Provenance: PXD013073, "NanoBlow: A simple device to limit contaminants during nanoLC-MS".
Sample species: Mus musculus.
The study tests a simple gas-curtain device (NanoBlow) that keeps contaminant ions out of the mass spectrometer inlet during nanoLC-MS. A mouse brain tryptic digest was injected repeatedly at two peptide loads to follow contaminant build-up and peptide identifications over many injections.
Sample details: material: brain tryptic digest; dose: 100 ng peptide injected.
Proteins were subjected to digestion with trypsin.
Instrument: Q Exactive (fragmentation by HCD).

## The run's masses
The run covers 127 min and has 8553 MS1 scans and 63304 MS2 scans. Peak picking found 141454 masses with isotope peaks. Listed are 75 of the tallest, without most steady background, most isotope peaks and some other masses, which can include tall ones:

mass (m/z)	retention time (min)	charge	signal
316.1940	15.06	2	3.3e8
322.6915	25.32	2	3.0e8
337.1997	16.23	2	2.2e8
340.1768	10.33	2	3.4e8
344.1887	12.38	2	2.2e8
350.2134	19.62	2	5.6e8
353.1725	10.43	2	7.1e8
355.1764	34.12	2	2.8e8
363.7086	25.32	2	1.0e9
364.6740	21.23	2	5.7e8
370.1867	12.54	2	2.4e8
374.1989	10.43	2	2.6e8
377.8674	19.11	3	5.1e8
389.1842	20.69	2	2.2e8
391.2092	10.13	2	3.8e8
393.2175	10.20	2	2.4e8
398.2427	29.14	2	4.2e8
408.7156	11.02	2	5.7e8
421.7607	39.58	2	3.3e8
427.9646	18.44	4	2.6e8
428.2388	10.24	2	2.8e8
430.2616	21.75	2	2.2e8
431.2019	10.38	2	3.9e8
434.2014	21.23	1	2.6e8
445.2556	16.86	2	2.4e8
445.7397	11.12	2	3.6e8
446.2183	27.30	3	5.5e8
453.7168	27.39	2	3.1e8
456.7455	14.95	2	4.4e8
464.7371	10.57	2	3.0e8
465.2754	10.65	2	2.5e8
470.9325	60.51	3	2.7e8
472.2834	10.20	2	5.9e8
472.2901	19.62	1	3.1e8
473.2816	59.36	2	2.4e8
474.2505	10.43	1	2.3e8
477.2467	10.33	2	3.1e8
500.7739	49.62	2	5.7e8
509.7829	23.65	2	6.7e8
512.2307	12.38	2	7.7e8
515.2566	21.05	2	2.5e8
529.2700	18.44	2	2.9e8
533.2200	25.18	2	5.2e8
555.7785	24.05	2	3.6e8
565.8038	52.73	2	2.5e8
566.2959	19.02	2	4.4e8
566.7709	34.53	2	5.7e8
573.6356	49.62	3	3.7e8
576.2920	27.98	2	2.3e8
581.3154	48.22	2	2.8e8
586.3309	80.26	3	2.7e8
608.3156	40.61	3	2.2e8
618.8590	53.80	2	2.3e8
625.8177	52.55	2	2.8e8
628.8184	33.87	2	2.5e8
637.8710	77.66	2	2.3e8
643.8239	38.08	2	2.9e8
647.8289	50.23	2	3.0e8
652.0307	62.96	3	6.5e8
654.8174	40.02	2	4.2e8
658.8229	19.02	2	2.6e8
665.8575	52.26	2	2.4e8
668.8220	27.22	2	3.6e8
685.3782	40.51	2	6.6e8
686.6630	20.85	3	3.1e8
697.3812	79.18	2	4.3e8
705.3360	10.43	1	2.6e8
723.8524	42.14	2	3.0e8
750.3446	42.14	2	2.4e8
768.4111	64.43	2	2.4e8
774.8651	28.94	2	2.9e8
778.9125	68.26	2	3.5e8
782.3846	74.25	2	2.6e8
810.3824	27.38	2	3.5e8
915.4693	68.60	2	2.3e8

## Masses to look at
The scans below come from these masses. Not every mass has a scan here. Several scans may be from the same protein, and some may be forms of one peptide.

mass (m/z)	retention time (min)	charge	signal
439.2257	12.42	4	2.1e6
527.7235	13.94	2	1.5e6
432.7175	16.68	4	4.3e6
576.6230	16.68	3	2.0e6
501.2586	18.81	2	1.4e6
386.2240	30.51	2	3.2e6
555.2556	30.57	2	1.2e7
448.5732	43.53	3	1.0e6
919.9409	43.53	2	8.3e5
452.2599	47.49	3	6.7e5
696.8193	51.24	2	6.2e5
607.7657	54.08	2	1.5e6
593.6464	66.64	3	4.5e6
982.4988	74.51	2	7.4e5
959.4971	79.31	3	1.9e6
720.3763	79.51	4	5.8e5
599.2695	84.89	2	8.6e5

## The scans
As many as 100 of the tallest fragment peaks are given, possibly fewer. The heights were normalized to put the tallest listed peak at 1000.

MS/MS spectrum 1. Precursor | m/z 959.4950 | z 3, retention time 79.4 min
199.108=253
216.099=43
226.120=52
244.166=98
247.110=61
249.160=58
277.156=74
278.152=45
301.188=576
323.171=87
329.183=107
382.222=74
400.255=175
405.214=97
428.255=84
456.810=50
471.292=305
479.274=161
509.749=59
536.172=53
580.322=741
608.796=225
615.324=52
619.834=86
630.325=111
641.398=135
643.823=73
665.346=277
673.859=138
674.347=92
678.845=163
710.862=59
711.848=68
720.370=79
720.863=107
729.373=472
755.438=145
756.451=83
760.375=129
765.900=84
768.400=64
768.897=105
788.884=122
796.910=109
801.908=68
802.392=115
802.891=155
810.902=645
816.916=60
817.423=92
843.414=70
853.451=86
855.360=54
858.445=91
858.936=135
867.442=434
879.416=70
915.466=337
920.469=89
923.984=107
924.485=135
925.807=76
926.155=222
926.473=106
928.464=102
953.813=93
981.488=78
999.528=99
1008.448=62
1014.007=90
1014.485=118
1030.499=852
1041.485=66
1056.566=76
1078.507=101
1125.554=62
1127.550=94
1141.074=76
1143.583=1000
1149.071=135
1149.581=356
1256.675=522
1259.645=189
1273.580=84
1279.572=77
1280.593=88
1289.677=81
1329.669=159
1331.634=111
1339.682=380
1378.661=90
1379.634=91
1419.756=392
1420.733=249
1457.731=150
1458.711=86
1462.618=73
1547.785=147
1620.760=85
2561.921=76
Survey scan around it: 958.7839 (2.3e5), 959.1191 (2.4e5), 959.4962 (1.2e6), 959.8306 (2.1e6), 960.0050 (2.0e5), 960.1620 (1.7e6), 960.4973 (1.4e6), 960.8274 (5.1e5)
Peptide call: TPPQRPPPQGC(cam)LQYILDC(cam)NGIAVGPK (99%)
Fragment matches: 1143.583 y11 | 1030.499 y10 | 580.322 b5 | 810.902 b14 2+ | 301.188 y3 | 1256.675 y12 | 729.373 b13 2+ | 867.442 b15 2+ | 1339.682 y24 2+ | 1149.581 y21 2+ isotope | 915.466 y9 | 471.292 y5 | 665.346 b12 2+ | 199.108 b2 | 608.796 b11 2+ | 400.255 y4 | 479.274 int. PPQR | 1329.669 b12 | 802.891 b14-NH3 2+ isotope | 1457.731 b13 | 1547.785 y14 | 755.438 y8 | 858.936 b15-NH3 2+ | 924.485 b16 2+ isotope | 641.398 y7 | 1149.071 y21 2+ | 802.392 b14-NH3 2+ | 923.984 b16 2+ | 720.863 b13-NH3 2+ | 999.528 b9 | 244.166 y2 | 405.214 int. LQY | 953.813 p-NH3 3+ | 858.445 b15-H2O 2+ | 323.171 int. PPQ | 619.834 y12-H2O 2+ | 720.370 b13-H2O 2+ | 981.488 b17 2+ | 1056.566 b10 | 925.807 y25 3+ | 382.222 int. PQR | 277.156 int. YI | 801.908 b14-H2O 2+ | 1125.554 y11-H2O | 249.160 int. YI-CO | 226.120 int. PQ | 278.152 b3-H2O

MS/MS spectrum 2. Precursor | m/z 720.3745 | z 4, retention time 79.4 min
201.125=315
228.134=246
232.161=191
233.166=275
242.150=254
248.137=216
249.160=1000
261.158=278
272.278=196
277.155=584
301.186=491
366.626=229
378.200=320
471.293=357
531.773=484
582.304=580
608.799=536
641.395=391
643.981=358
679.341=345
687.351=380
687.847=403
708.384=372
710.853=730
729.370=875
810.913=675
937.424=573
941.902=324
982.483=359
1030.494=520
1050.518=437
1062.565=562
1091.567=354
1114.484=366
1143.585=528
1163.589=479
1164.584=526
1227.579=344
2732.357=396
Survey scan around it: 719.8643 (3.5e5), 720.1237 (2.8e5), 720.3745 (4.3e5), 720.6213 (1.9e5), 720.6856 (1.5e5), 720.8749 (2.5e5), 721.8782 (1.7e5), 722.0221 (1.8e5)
Peptide call: TPPQRPPPQGC(cam)LQYILDC(cam)NGIAVGPK selected as M+2 (90%)
Fragment matches: 729.370 b13 2+ | 810.913 b14 2+ | 608.799 b11 2+ | 1143.585 y11 | 1030.494 y10 | 301.186 y3 | 641.395 y7 | 471.293 y5 | 242.150 int. GIA | 228.134 int. AVG

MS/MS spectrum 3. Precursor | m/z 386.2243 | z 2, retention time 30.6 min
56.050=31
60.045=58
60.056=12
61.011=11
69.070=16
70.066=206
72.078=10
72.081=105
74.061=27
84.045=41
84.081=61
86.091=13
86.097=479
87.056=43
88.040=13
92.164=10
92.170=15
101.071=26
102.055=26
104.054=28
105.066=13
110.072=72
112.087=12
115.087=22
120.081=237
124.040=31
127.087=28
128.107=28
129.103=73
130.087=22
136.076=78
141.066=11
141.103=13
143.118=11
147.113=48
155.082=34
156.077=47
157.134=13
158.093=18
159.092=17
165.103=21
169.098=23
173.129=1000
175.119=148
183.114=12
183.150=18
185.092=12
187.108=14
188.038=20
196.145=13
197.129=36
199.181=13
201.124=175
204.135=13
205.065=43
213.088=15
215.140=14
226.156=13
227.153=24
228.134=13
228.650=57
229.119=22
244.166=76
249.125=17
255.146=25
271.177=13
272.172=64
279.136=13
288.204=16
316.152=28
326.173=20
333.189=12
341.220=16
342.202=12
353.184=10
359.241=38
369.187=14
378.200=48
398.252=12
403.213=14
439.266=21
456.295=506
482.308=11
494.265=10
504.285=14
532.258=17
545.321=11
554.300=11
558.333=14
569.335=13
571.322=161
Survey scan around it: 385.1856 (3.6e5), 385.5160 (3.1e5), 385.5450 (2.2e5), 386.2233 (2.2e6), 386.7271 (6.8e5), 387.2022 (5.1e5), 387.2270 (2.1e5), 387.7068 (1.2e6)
Peptide call: none found

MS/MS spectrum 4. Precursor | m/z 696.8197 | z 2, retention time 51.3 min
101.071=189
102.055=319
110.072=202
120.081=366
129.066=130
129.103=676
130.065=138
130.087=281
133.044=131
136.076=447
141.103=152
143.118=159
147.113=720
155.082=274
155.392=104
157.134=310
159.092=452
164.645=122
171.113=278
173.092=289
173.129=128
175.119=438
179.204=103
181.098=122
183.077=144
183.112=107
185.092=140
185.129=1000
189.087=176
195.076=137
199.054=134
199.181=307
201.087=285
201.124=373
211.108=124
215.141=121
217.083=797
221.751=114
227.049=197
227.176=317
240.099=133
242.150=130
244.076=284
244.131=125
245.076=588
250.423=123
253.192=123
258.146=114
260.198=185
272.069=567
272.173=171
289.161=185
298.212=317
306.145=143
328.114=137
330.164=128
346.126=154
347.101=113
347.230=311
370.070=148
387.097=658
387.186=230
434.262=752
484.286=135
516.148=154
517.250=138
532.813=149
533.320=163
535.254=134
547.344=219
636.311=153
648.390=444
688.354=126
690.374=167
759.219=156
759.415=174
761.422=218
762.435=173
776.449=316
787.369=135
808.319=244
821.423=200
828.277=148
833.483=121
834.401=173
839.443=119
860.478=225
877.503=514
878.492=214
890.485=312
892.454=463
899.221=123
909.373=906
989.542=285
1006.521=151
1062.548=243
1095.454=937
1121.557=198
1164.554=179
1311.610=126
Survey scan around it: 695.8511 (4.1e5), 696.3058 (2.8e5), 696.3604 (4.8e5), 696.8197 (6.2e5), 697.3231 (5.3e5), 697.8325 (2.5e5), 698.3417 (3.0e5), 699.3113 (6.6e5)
Peptide call: C(cam)Q(-nh3)DETQTISSLK (90%)
Fragment matches: 434.262 y4 | 147.113 y1 | 129.103 y1-H2O | 387.097 b3 | 272.069 b2 | 877.503 y8 | 648.390 y6 | 102.055 imm(E) | 776.449 y7 | 347.230 y3 | 244.076 a2 | 130.087 y1-NH3 | 860.478 y8-NH3 | 547.344 y5 | 1121.557 y10 | 101.071 imm(Q) | 260.198 y2 | 759.415 y7-NH3 | 346.126 int. DET | 516.148 b4 | 1006.521 y9 | 370.070 b3-NH3 | 828.277 b7-H2O | 328.114 int. DET-H2O | 133.044 a1

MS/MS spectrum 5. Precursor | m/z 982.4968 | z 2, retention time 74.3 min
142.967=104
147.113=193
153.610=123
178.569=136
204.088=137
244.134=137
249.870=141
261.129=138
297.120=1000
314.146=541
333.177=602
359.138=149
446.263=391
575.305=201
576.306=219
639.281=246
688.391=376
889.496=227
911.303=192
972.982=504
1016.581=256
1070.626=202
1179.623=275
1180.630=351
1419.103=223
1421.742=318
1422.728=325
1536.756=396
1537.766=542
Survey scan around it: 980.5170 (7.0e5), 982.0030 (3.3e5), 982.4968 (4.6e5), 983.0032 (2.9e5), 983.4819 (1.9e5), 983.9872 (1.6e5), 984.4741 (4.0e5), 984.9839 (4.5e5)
Peptide call: QGQIDDQYQSLLELGEK (65%); alternatively QGQIDNQYQSLLELGEK selected as M+1 (30%)
Fragment matches (best match): 297.120 b3-NH3 | 333.177 y3 | 1537.766 y13 | 314.146 b3 | 446.263 y4 | 688.391 y6 | 1180.630 y10 isotope | 1422.728 y12 | 1179.623 y10 | 1016.581 y9 | 639.281 b6-H2O | 575.305 y5 | 147.113 y1

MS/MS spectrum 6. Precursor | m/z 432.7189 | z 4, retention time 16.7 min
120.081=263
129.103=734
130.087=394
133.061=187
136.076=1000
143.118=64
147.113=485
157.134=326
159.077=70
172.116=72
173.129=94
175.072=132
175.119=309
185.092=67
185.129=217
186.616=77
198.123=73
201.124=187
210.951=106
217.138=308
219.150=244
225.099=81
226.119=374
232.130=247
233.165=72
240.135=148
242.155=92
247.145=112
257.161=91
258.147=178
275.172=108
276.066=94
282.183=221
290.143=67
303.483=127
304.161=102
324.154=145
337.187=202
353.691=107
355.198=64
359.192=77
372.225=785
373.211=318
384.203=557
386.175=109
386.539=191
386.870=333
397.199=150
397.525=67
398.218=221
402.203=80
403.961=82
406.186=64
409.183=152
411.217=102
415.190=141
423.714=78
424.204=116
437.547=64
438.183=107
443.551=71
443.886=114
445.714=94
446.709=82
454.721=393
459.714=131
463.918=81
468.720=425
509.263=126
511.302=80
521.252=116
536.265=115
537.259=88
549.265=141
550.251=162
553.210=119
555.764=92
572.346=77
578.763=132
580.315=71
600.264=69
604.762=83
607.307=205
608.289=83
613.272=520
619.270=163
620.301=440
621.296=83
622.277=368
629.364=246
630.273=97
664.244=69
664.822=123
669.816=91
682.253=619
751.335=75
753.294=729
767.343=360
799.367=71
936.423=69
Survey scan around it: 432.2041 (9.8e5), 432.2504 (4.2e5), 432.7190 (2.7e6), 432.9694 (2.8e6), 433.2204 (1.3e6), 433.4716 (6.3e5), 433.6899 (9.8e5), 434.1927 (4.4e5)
Peptide call: DSHTRTTHYGSLPQK (99%)
Fragment matches: 136.076 imm(Y) | 372.225 y3 | 129.103 y1-H2O | 613.272 b11-H2O 2+ | 147.113 y1 | 468.720 b8 2+ | 130.087 y1-NH3 | 622.277 b11 2+ | 629.364 y6 | 258.147 y2-NH3 | 550.251 b9 2+ | 415.190 b11 3+ | 175.072 a2 | 578.763 b10 2+ | 459.714 b8-H2O 2+ | 509.263 y13 3+ | 386.175 b10 3+ | 275.172 y2 | 669.816 b12-H2O 2+ | 257.161 y2-H2O | 403.961 y14 4+ | 572.346 y5 | 186.616 y3 2+ | 799.367 b7 | 936.423 b8 | 355.198 y3-NH3

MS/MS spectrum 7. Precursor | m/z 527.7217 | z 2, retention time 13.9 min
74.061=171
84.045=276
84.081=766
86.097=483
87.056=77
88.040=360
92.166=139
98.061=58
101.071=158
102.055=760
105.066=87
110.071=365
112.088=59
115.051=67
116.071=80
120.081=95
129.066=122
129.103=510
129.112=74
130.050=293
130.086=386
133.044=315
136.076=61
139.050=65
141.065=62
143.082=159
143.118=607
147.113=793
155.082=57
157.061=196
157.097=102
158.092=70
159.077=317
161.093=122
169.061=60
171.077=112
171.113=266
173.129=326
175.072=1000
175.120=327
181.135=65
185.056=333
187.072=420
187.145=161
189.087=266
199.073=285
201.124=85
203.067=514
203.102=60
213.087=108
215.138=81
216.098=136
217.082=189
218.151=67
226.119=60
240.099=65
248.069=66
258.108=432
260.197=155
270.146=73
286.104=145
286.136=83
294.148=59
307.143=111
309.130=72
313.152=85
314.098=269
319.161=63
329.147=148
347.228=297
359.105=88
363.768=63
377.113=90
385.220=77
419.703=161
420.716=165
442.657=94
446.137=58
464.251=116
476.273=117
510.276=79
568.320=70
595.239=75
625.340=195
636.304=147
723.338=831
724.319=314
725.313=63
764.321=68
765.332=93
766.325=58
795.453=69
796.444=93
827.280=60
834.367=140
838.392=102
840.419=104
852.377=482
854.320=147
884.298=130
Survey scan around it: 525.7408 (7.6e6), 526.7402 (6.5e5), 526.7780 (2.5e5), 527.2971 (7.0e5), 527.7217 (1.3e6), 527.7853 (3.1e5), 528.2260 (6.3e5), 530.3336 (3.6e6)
Peptide call: DSESC(cam)ESLK (99%)
Fragment matches: 175.072 a2 | 723.338 y6 | 147.113 y1 | 84.081 imm(K-NH3) | 102.055 imm(E) | 203.067 b2 | 129.103 y1-H2O | 86.097 imm(L/I) | 852.377 y7 | 130.086 y1-NH3 | 88.040 a1 | 185.056 b2-H2O | 133.044 imm(C(cam)) | 347.228 y3 | 84.045 imm(E-H2O) | 314.098 b3-H2O | 260.197 y2 | 636.304 y5 | 834.367 y7-H2O | 476.273 y4 | 377.113 int. ESC(cam) | 359.105 int. ESC(cam)-H2O
Likely interfering peptide: DAAAVGNHVAK (2+, m/z 526.78): 187.072 b2 | 218.151 y2 | 258.108 b3 | 329.147 b4 | 568.320 y5 | 625.340 y6 | 795.453 y8

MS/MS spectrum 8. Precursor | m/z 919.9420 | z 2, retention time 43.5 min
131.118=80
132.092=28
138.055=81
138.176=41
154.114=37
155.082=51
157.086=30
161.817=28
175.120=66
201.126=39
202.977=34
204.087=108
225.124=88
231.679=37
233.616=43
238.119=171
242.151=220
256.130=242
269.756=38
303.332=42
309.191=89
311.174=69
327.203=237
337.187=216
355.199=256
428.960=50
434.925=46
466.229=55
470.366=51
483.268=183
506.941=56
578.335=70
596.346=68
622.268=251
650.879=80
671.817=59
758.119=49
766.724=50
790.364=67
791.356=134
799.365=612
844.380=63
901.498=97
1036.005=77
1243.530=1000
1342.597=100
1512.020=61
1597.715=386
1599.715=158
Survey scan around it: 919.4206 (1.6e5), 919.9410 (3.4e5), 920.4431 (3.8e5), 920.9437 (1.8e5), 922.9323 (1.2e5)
Peptide call: IQPGTVPGC(cam)NNSMPGGPR (90%)
Fragment matches: 1243.530 y12 | 799.365 y16 2+ | 1597.715 y16 | 355.199 int. PGTV | 622.268 y12 2+ | 256.130 int. PGT | 242.151 b2 | 483.268 y5 | 238.119 int. PGT-H2O | 1342.597 y13 | 225.124 b2-NH3 | 578.335 b6-H2O | 596.346 b6 | 790.364 y16-H2O 2+ | 175.120 y1 | 155.082 int. PG

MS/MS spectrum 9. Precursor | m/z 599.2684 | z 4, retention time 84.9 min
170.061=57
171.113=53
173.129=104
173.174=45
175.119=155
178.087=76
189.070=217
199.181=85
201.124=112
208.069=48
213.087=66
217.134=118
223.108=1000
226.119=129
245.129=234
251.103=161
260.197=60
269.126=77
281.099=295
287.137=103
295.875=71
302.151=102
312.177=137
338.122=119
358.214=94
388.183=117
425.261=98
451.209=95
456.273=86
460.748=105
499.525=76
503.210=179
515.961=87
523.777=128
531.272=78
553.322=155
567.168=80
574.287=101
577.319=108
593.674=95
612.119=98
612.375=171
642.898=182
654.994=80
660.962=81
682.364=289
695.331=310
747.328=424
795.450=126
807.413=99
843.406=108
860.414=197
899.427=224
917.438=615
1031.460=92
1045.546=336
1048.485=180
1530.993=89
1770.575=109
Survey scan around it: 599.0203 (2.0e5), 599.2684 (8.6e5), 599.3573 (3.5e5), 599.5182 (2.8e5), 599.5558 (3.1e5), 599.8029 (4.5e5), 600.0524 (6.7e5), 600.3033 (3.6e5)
Peptide call: TGQTDPFLGMMMGLGGGMDFDSK selected as M+1 (90%)
Fragment matches: 917.438 b9 | 747.328 b7 | 899.427 b9-H2O | 860.414 b8 | 1048.485 b10 | 503.210 b5 | 388.183 b4 | 287.137 b3 | 302.151 int. LGM | 358.214 int. PFL | 1031.460 b10-NH3 | 269.126 b3-H2O

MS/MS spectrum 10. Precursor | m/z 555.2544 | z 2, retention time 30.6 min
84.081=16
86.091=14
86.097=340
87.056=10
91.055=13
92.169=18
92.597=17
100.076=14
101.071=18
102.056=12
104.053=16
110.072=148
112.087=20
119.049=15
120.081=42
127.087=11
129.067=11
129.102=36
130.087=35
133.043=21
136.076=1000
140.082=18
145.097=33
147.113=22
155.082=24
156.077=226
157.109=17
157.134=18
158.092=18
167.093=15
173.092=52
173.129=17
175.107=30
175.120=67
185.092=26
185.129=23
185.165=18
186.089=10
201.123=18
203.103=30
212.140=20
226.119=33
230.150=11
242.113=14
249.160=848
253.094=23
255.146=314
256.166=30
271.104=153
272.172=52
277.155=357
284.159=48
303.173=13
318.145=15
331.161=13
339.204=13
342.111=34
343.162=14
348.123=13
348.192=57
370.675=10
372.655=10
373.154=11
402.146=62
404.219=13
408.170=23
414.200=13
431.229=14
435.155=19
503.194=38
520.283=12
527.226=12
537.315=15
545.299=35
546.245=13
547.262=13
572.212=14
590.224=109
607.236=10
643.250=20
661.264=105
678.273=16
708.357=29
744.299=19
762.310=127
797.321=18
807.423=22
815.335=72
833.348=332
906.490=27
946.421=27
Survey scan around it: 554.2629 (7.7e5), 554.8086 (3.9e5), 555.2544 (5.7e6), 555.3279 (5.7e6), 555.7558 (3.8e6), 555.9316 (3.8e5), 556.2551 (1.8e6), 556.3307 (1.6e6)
Peptide call: YLATASTMDH (99%)
Fragment matches: 136.076 imm(Y) | 249.160 a2 | 277.155 b2 | 86.097 imm(L/I) | 833.348 y8 | 156.077 y1 | 271.104 y2 | 110.072 imm(H) | 762.310 y7 | 590.224 y5 | 661.264 y6 | 815.335 y8-H2O | 402.146 y3 | 348.192 b3 | 173.092 int. AT | 503.194 y4 | 145.097 int. AT-CO | 708.357 b7 | 155.082 int. AT-H2O | 253.094 y2-H2O | 408.170 y8-H2O 2+ | 185.129 int. LA | 643.250 y6-H2O | 744.299 y7-H2O | 435.155 int. STMD | 157.134 int. LA-CO | 104.053 imm(M) | 572.212 y5-H2O | 431.229 b4-H2O | 348.123 int. TMD | 331.161 int. ATAS | 546.245 p-H2O 2+ | 520.283 b5 | 372.655 y7-H2O 2+

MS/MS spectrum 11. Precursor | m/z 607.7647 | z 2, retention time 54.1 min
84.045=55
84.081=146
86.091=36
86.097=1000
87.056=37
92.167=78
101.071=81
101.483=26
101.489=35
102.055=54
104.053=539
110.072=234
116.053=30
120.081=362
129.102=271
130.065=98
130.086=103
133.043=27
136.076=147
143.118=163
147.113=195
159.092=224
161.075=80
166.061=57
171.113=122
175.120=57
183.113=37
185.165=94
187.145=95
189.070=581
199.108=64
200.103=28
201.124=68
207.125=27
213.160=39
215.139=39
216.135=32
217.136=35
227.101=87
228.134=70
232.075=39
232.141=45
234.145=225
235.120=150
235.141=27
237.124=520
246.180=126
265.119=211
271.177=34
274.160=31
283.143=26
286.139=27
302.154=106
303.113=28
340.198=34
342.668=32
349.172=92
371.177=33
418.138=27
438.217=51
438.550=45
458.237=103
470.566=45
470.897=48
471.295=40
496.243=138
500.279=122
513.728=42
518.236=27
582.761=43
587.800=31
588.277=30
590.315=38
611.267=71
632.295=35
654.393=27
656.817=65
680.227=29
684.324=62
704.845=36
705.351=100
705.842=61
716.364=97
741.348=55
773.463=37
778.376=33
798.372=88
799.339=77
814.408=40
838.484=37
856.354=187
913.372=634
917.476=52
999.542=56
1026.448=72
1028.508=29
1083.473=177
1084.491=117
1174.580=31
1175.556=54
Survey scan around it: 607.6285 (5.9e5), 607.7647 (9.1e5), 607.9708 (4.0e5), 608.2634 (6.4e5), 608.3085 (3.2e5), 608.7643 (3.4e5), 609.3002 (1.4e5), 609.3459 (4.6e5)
Peptide call: MGLGGGMDFDSK (99%)
Fragment matches: 86.097 imm(L/I) | 913.372 y9 | 189.070 b2 | 104.053 imm(M) | 120.081 imm(F) | 129.102 y1-H2O | 234.145 y2 | 147.113 y1 | 856.354 y8 | 1083.473 y11 | 143.118 int. GL-CO | 84.081 imm(K-NH3) | 496.243 y4 | 171.113 int. GL | 302.154 b3 | 130.086 y1-NH3 | 349.172 y3 | 161.075 a2 | 1026.448 y10 | 611.267 y5 | 228.134 int. GLG | 513.728 y10 2+ | 216.135 y2-H2O | 274.160 a3 | 303.113 int. GGGM

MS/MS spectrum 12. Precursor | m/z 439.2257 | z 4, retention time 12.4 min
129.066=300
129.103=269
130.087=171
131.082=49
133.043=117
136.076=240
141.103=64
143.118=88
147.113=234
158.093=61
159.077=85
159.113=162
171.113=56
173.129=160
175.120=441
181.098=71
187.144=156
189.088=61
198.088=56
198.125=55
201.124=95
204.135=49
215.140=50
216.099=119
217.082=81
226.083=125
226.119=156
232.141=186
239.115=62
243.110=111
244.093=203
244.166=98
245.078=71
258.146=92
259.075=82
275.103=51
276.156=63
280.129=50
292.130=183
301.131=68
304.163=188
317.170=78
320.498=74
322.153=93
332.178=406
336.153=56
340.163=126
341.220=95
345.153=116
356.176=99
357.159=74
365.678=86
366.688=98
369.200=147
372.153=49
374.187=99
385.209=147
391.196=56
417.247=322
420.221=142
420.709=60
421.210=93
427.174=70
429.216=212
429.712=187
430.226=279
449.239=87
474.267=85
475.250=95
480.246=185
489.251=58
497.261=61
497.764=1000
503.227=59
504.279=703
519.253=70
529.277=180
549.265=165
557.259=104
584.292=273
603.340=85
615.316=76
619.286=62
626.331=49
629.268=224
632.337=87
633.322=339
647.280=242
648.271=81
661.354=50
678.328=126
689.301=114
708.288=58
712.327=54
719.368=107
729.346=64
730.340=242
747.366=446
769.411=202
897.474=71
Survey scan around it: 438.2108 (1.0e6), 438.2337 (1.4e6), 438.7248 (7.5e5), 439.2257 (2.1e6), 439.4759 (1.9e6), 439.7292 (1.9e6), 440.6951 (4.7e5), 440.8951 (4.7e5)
Peptide call: TTHYGSLPQK(cam)SQHGR (90%)
Fragment matches: 497.764 y8 2+ | 175.120 y1 | 332.178 y8 3+ | 584.292 y5 | 647.280 b6 | 136.076 imm(Y) | 629.268 b6-H2O | 429.216 b8 2+ | 769.411 y6 | 232.141 y2 | 529.277 int. QK(cam)SQ | 385.209 y6 2+ | 369.200 y3 | 340.163 b3 | 243.110 b4-H2O 2+ | 322.153 b3-H2O | 421.210 int. YGSL | 258.146 int. GSL | 449.239 y7 2+ | 897.474 y7 | 619.286 a6 | 158.093 y1-NH3 | 497.261 y4 | 503.227 b4 | 489.251 y8-NH3 2+ | 626.331 y11 2+

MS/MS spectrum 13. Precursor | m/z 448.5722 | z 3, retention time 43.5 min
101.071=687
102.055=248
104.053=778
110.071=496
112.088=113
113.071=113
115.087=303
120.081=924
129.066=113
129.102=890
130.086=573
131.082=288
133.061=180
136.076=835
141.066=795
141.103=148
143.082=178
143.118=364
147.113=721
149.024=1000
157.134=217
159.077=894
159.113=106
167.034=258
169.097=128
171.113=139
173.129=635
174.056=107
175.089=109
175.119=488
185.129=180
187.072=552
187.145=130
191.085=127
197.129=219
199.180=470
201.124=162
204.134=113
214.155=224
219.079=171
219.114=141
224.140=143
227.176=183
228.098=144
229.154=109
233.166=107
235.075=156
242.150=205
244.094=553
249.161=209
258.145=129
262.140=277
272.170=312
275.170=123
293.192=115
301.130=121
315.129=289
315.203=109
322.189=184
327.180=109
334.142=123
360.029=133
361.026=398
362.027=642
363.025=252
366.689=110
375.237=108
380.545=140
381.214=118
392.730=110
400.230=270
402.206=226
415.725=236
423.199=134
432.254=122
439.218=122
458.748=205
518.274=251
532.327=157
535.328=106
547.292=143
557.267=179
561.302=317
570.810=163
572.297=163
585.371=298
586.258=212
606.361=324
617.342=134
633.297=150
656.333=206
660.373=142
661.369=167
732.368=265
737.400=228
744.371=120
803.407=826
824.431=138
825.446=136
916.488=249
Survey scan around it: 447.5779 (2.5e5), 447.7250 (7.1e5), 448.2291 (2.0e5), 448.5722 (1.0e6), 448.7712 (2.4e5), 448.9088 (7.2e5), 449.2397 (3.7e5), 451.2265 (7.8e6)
Peptide call: ADQLIAVDHYAK (99%)
Fragment matches: 159.077 a2 | 129.102 y1-H2O | 136.076 imm(Y) | 803.407 y7 | 147.113 y1 | 101.071 imm(Q) | 130.086 y1-NH3 | 187.072 b2 | 110.071 imm(H) | 315.129 b3 | 732.368 y6 | 518.274 y4 | 916.488 y8 | 402.206 y7 2+ | 458.748 y8 2+ | 570.810 y10-NH3 2+ | 201.124 y2-NH3 | 633.297 y5 | 423.199 int. AVDH | 381.214 y3 | 366.689 y6 2+

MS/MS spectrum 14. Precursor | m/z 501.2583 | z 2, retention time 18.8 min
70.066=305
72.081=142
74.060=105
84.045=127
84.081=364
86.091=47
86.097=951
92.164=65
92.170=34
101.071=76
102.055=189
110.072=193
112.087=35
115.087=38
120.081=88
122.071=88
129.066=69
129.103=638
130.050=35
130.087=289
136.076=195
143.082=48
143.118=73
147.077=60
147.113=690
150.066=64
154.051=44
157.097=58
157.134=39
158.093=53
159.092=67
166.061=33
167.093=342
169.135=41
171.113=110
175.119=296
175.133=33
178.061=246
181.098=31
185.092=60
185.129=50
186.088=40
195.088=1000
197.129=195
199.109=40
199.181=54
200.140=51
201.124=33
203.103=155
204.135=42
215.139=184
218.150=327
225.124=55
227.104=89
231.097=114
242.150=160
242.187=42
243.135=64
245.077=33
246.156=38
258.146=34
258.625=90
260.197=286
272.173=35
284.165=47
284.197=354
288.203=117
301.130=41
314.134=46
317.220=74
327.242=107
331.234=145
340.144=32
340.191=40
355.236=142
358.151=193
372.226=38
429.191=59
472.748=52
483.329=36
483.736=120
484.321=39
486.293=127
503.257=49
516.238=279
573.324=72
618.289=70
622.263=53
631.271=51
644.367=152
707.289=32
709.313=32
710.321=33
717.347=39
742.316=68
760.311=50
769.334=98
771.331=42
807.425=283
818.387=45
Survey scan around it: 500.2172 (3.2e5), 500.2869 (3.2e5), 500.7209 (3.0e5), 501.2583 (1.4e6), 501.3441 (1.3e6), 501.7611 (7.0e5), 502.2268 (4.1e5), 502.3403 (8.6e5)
Peptide call: GHYASPEIK (99%)
Fragment matches: 195.088 b2 | 86.097 imm(L/I) | 147.113 y1 | 129.103 y1-H2O | 84.081 imm(K-NH3) | 167.093 a2 | 70.066 imm(P) | 130.087 y1-NH3 | 260.197 y2 | 807.425 y7 | 136.076 imm(Y) | 110.072 imm(H) | 358.151 b3 | 102.055 imm(E) | 215.139 int. EI-CO | 644.367 y6 | 84.045 imm(E-H2O) | 486.293 y4 | 227.104 int. PE | 573.324 y5 | 742.316 b7 | 243.135 int. EI | 185.092 int. SP | 429.191 b4 | 157.097 int. SP-CO | 225.124 int. EI-H2O | 472.748 y8 2+ | 314.134 int. SPE | 242.187 y2-H2O | 301.130 int. HY | 199.109 int. PE-CO | 340.144 b3-H2O

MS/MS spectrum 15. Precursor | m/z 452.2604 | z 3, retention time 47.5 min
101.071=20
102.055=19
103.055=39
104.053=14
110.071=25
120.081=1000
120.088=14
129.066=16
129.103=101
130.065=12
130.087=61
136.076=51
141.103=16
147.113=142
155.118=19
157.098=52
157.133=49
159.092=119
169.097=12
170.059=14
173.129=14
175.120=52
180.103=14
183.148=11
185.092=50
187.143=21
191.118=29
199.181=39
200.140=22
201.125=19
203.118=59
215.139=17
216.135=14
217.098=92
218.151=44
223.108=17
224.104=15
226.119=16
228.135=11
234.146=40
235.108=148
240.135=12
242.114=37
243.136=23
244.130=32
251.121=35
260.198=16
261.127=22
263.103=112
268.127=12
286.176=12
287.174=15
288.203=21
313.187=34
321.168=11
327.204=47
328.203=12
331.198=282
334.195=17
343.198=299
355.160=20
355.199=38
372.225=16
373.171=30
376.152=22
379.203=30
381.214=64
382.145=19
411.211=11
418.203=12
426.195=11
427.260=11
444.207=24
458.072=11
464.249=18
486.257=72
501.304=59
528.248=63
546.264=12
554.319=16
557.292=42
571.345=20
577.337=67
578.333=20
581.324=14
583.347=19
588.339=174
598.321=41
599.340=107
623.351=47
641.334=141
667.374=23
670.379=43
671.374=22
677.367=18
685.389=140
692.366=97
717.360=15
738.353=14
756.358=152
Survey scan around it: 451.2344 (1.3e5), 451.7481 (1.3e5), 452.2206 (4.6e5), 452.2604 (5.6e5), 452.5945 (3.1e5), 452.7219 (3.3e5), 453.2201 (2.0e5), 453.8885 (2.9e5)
Peptide call: DKELLAPSGLPSK (99%)
Fragment matches: 343.198 y7 2+ | 331.198 y3 | 588.339 y6 | 147.113 y1 | 685.389 y7 | 599.340 b5 | 129.103 y1-H2O | 486.257 b4 | 130.087 y1-NH3 | 501.304 y5 | 157.098 y3-H2O 2+ | 670.379 b6 | 234.146 y2 | 355.199 int. PSGL | 242.114 int. PSG | 313.187 y3-H2O | 244.130 b2 | 373.171 b3 | 667.374 y7-H2O | 571.345 a5 | 355.160 b3-H2O | 102.055 imm(E) | 334.195 y7-H2O 2+ | 226.119 b2-H2O | 224.104 int. PSG-H2O | 216.135 a2 | 328.203 y10 3+ | 427.260 y4-NH3

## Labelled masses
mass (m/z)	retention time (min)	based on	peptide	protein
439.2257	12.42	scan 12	TTHYGSLPQK(cam)SQHGR	Mbp (or a close relative)
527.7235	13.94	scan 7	DSESC(cam)ESLK	Plppr4
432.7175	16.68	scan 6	DSHTRTTHYGSLPQK	Mbp (or a close relative)
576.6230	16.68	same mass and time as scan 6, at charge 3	DSHTRTTHYGSLPQK	Mbp (or a close relative)
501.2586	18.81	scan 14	GHYASPEIK	Sptan1
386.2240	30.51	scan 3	not assigned	-
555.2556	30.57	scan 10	YLATASTMDH	Mbp (or a close relative)
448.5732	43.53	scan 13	ADQLIAVDHYAK	Sptan1
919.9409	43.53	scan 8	IQPGTVPGC(cam)NNSMPGGPR	Plppr4
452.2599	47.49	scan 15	DKELLAPSGLPSK	Kif21a
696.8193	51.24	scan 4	C(cam)Q(-nh3)DETQTISSLK	Eps15l1
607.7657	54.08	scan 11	MGLGGGMDFDSK	Sirt2
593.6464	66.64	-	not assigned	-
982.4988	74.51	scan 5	QGQIDDQYQSLLELGEK (uncertain)	a variant or close relative of Sptan1, if the peptide is right
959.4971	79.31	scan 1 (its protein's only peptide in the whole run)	TPPQRPPPQGC(cam)LQYILDC(cam)NGIAVGPK	Syn2 (rests on one peptide)
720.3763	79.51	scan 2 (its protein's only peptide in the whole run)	TPPQRPPPQGC(cam)LQYILDC(cam)NGIAVGPK selected as M+2	Syn2 (rests on one peptide)
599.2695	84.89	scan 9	TGQTDPFLGMMMGLGGGMDFDSK selected as M+1	Sirt2

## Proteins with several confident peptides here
- Scans 6, 10 and 12: 3 peptides of Isoform 4 of Myelin basic protein (Mbp, P04370-4). These scans cover residues 13-22 and 84-103 of its 195 residues. Each could also come from a close relative.
- Scans 7 and 8: 2 peptides of Phospholipid phosphatase-related protein type 4 (Plppr4, Q7TME0). These scans cover residues 506-523 and 672-680 of its 766 residues.
- Scans 9 and 11: 2 peptides of NAD-dependent protein deacetylase sirtuin-2 (Sirt2, Q8VDQ8). These scans cover residues 290-312 of its 389 residues.
- Scans 13 and 14: 2 peptides of Spectrin alpha chain, non-erythrocytic 1 (Sptan1, P16546). These scans cover residues 1409-1417 and 1508-1519 of its 2472 residues. Scan 5 may belong here too.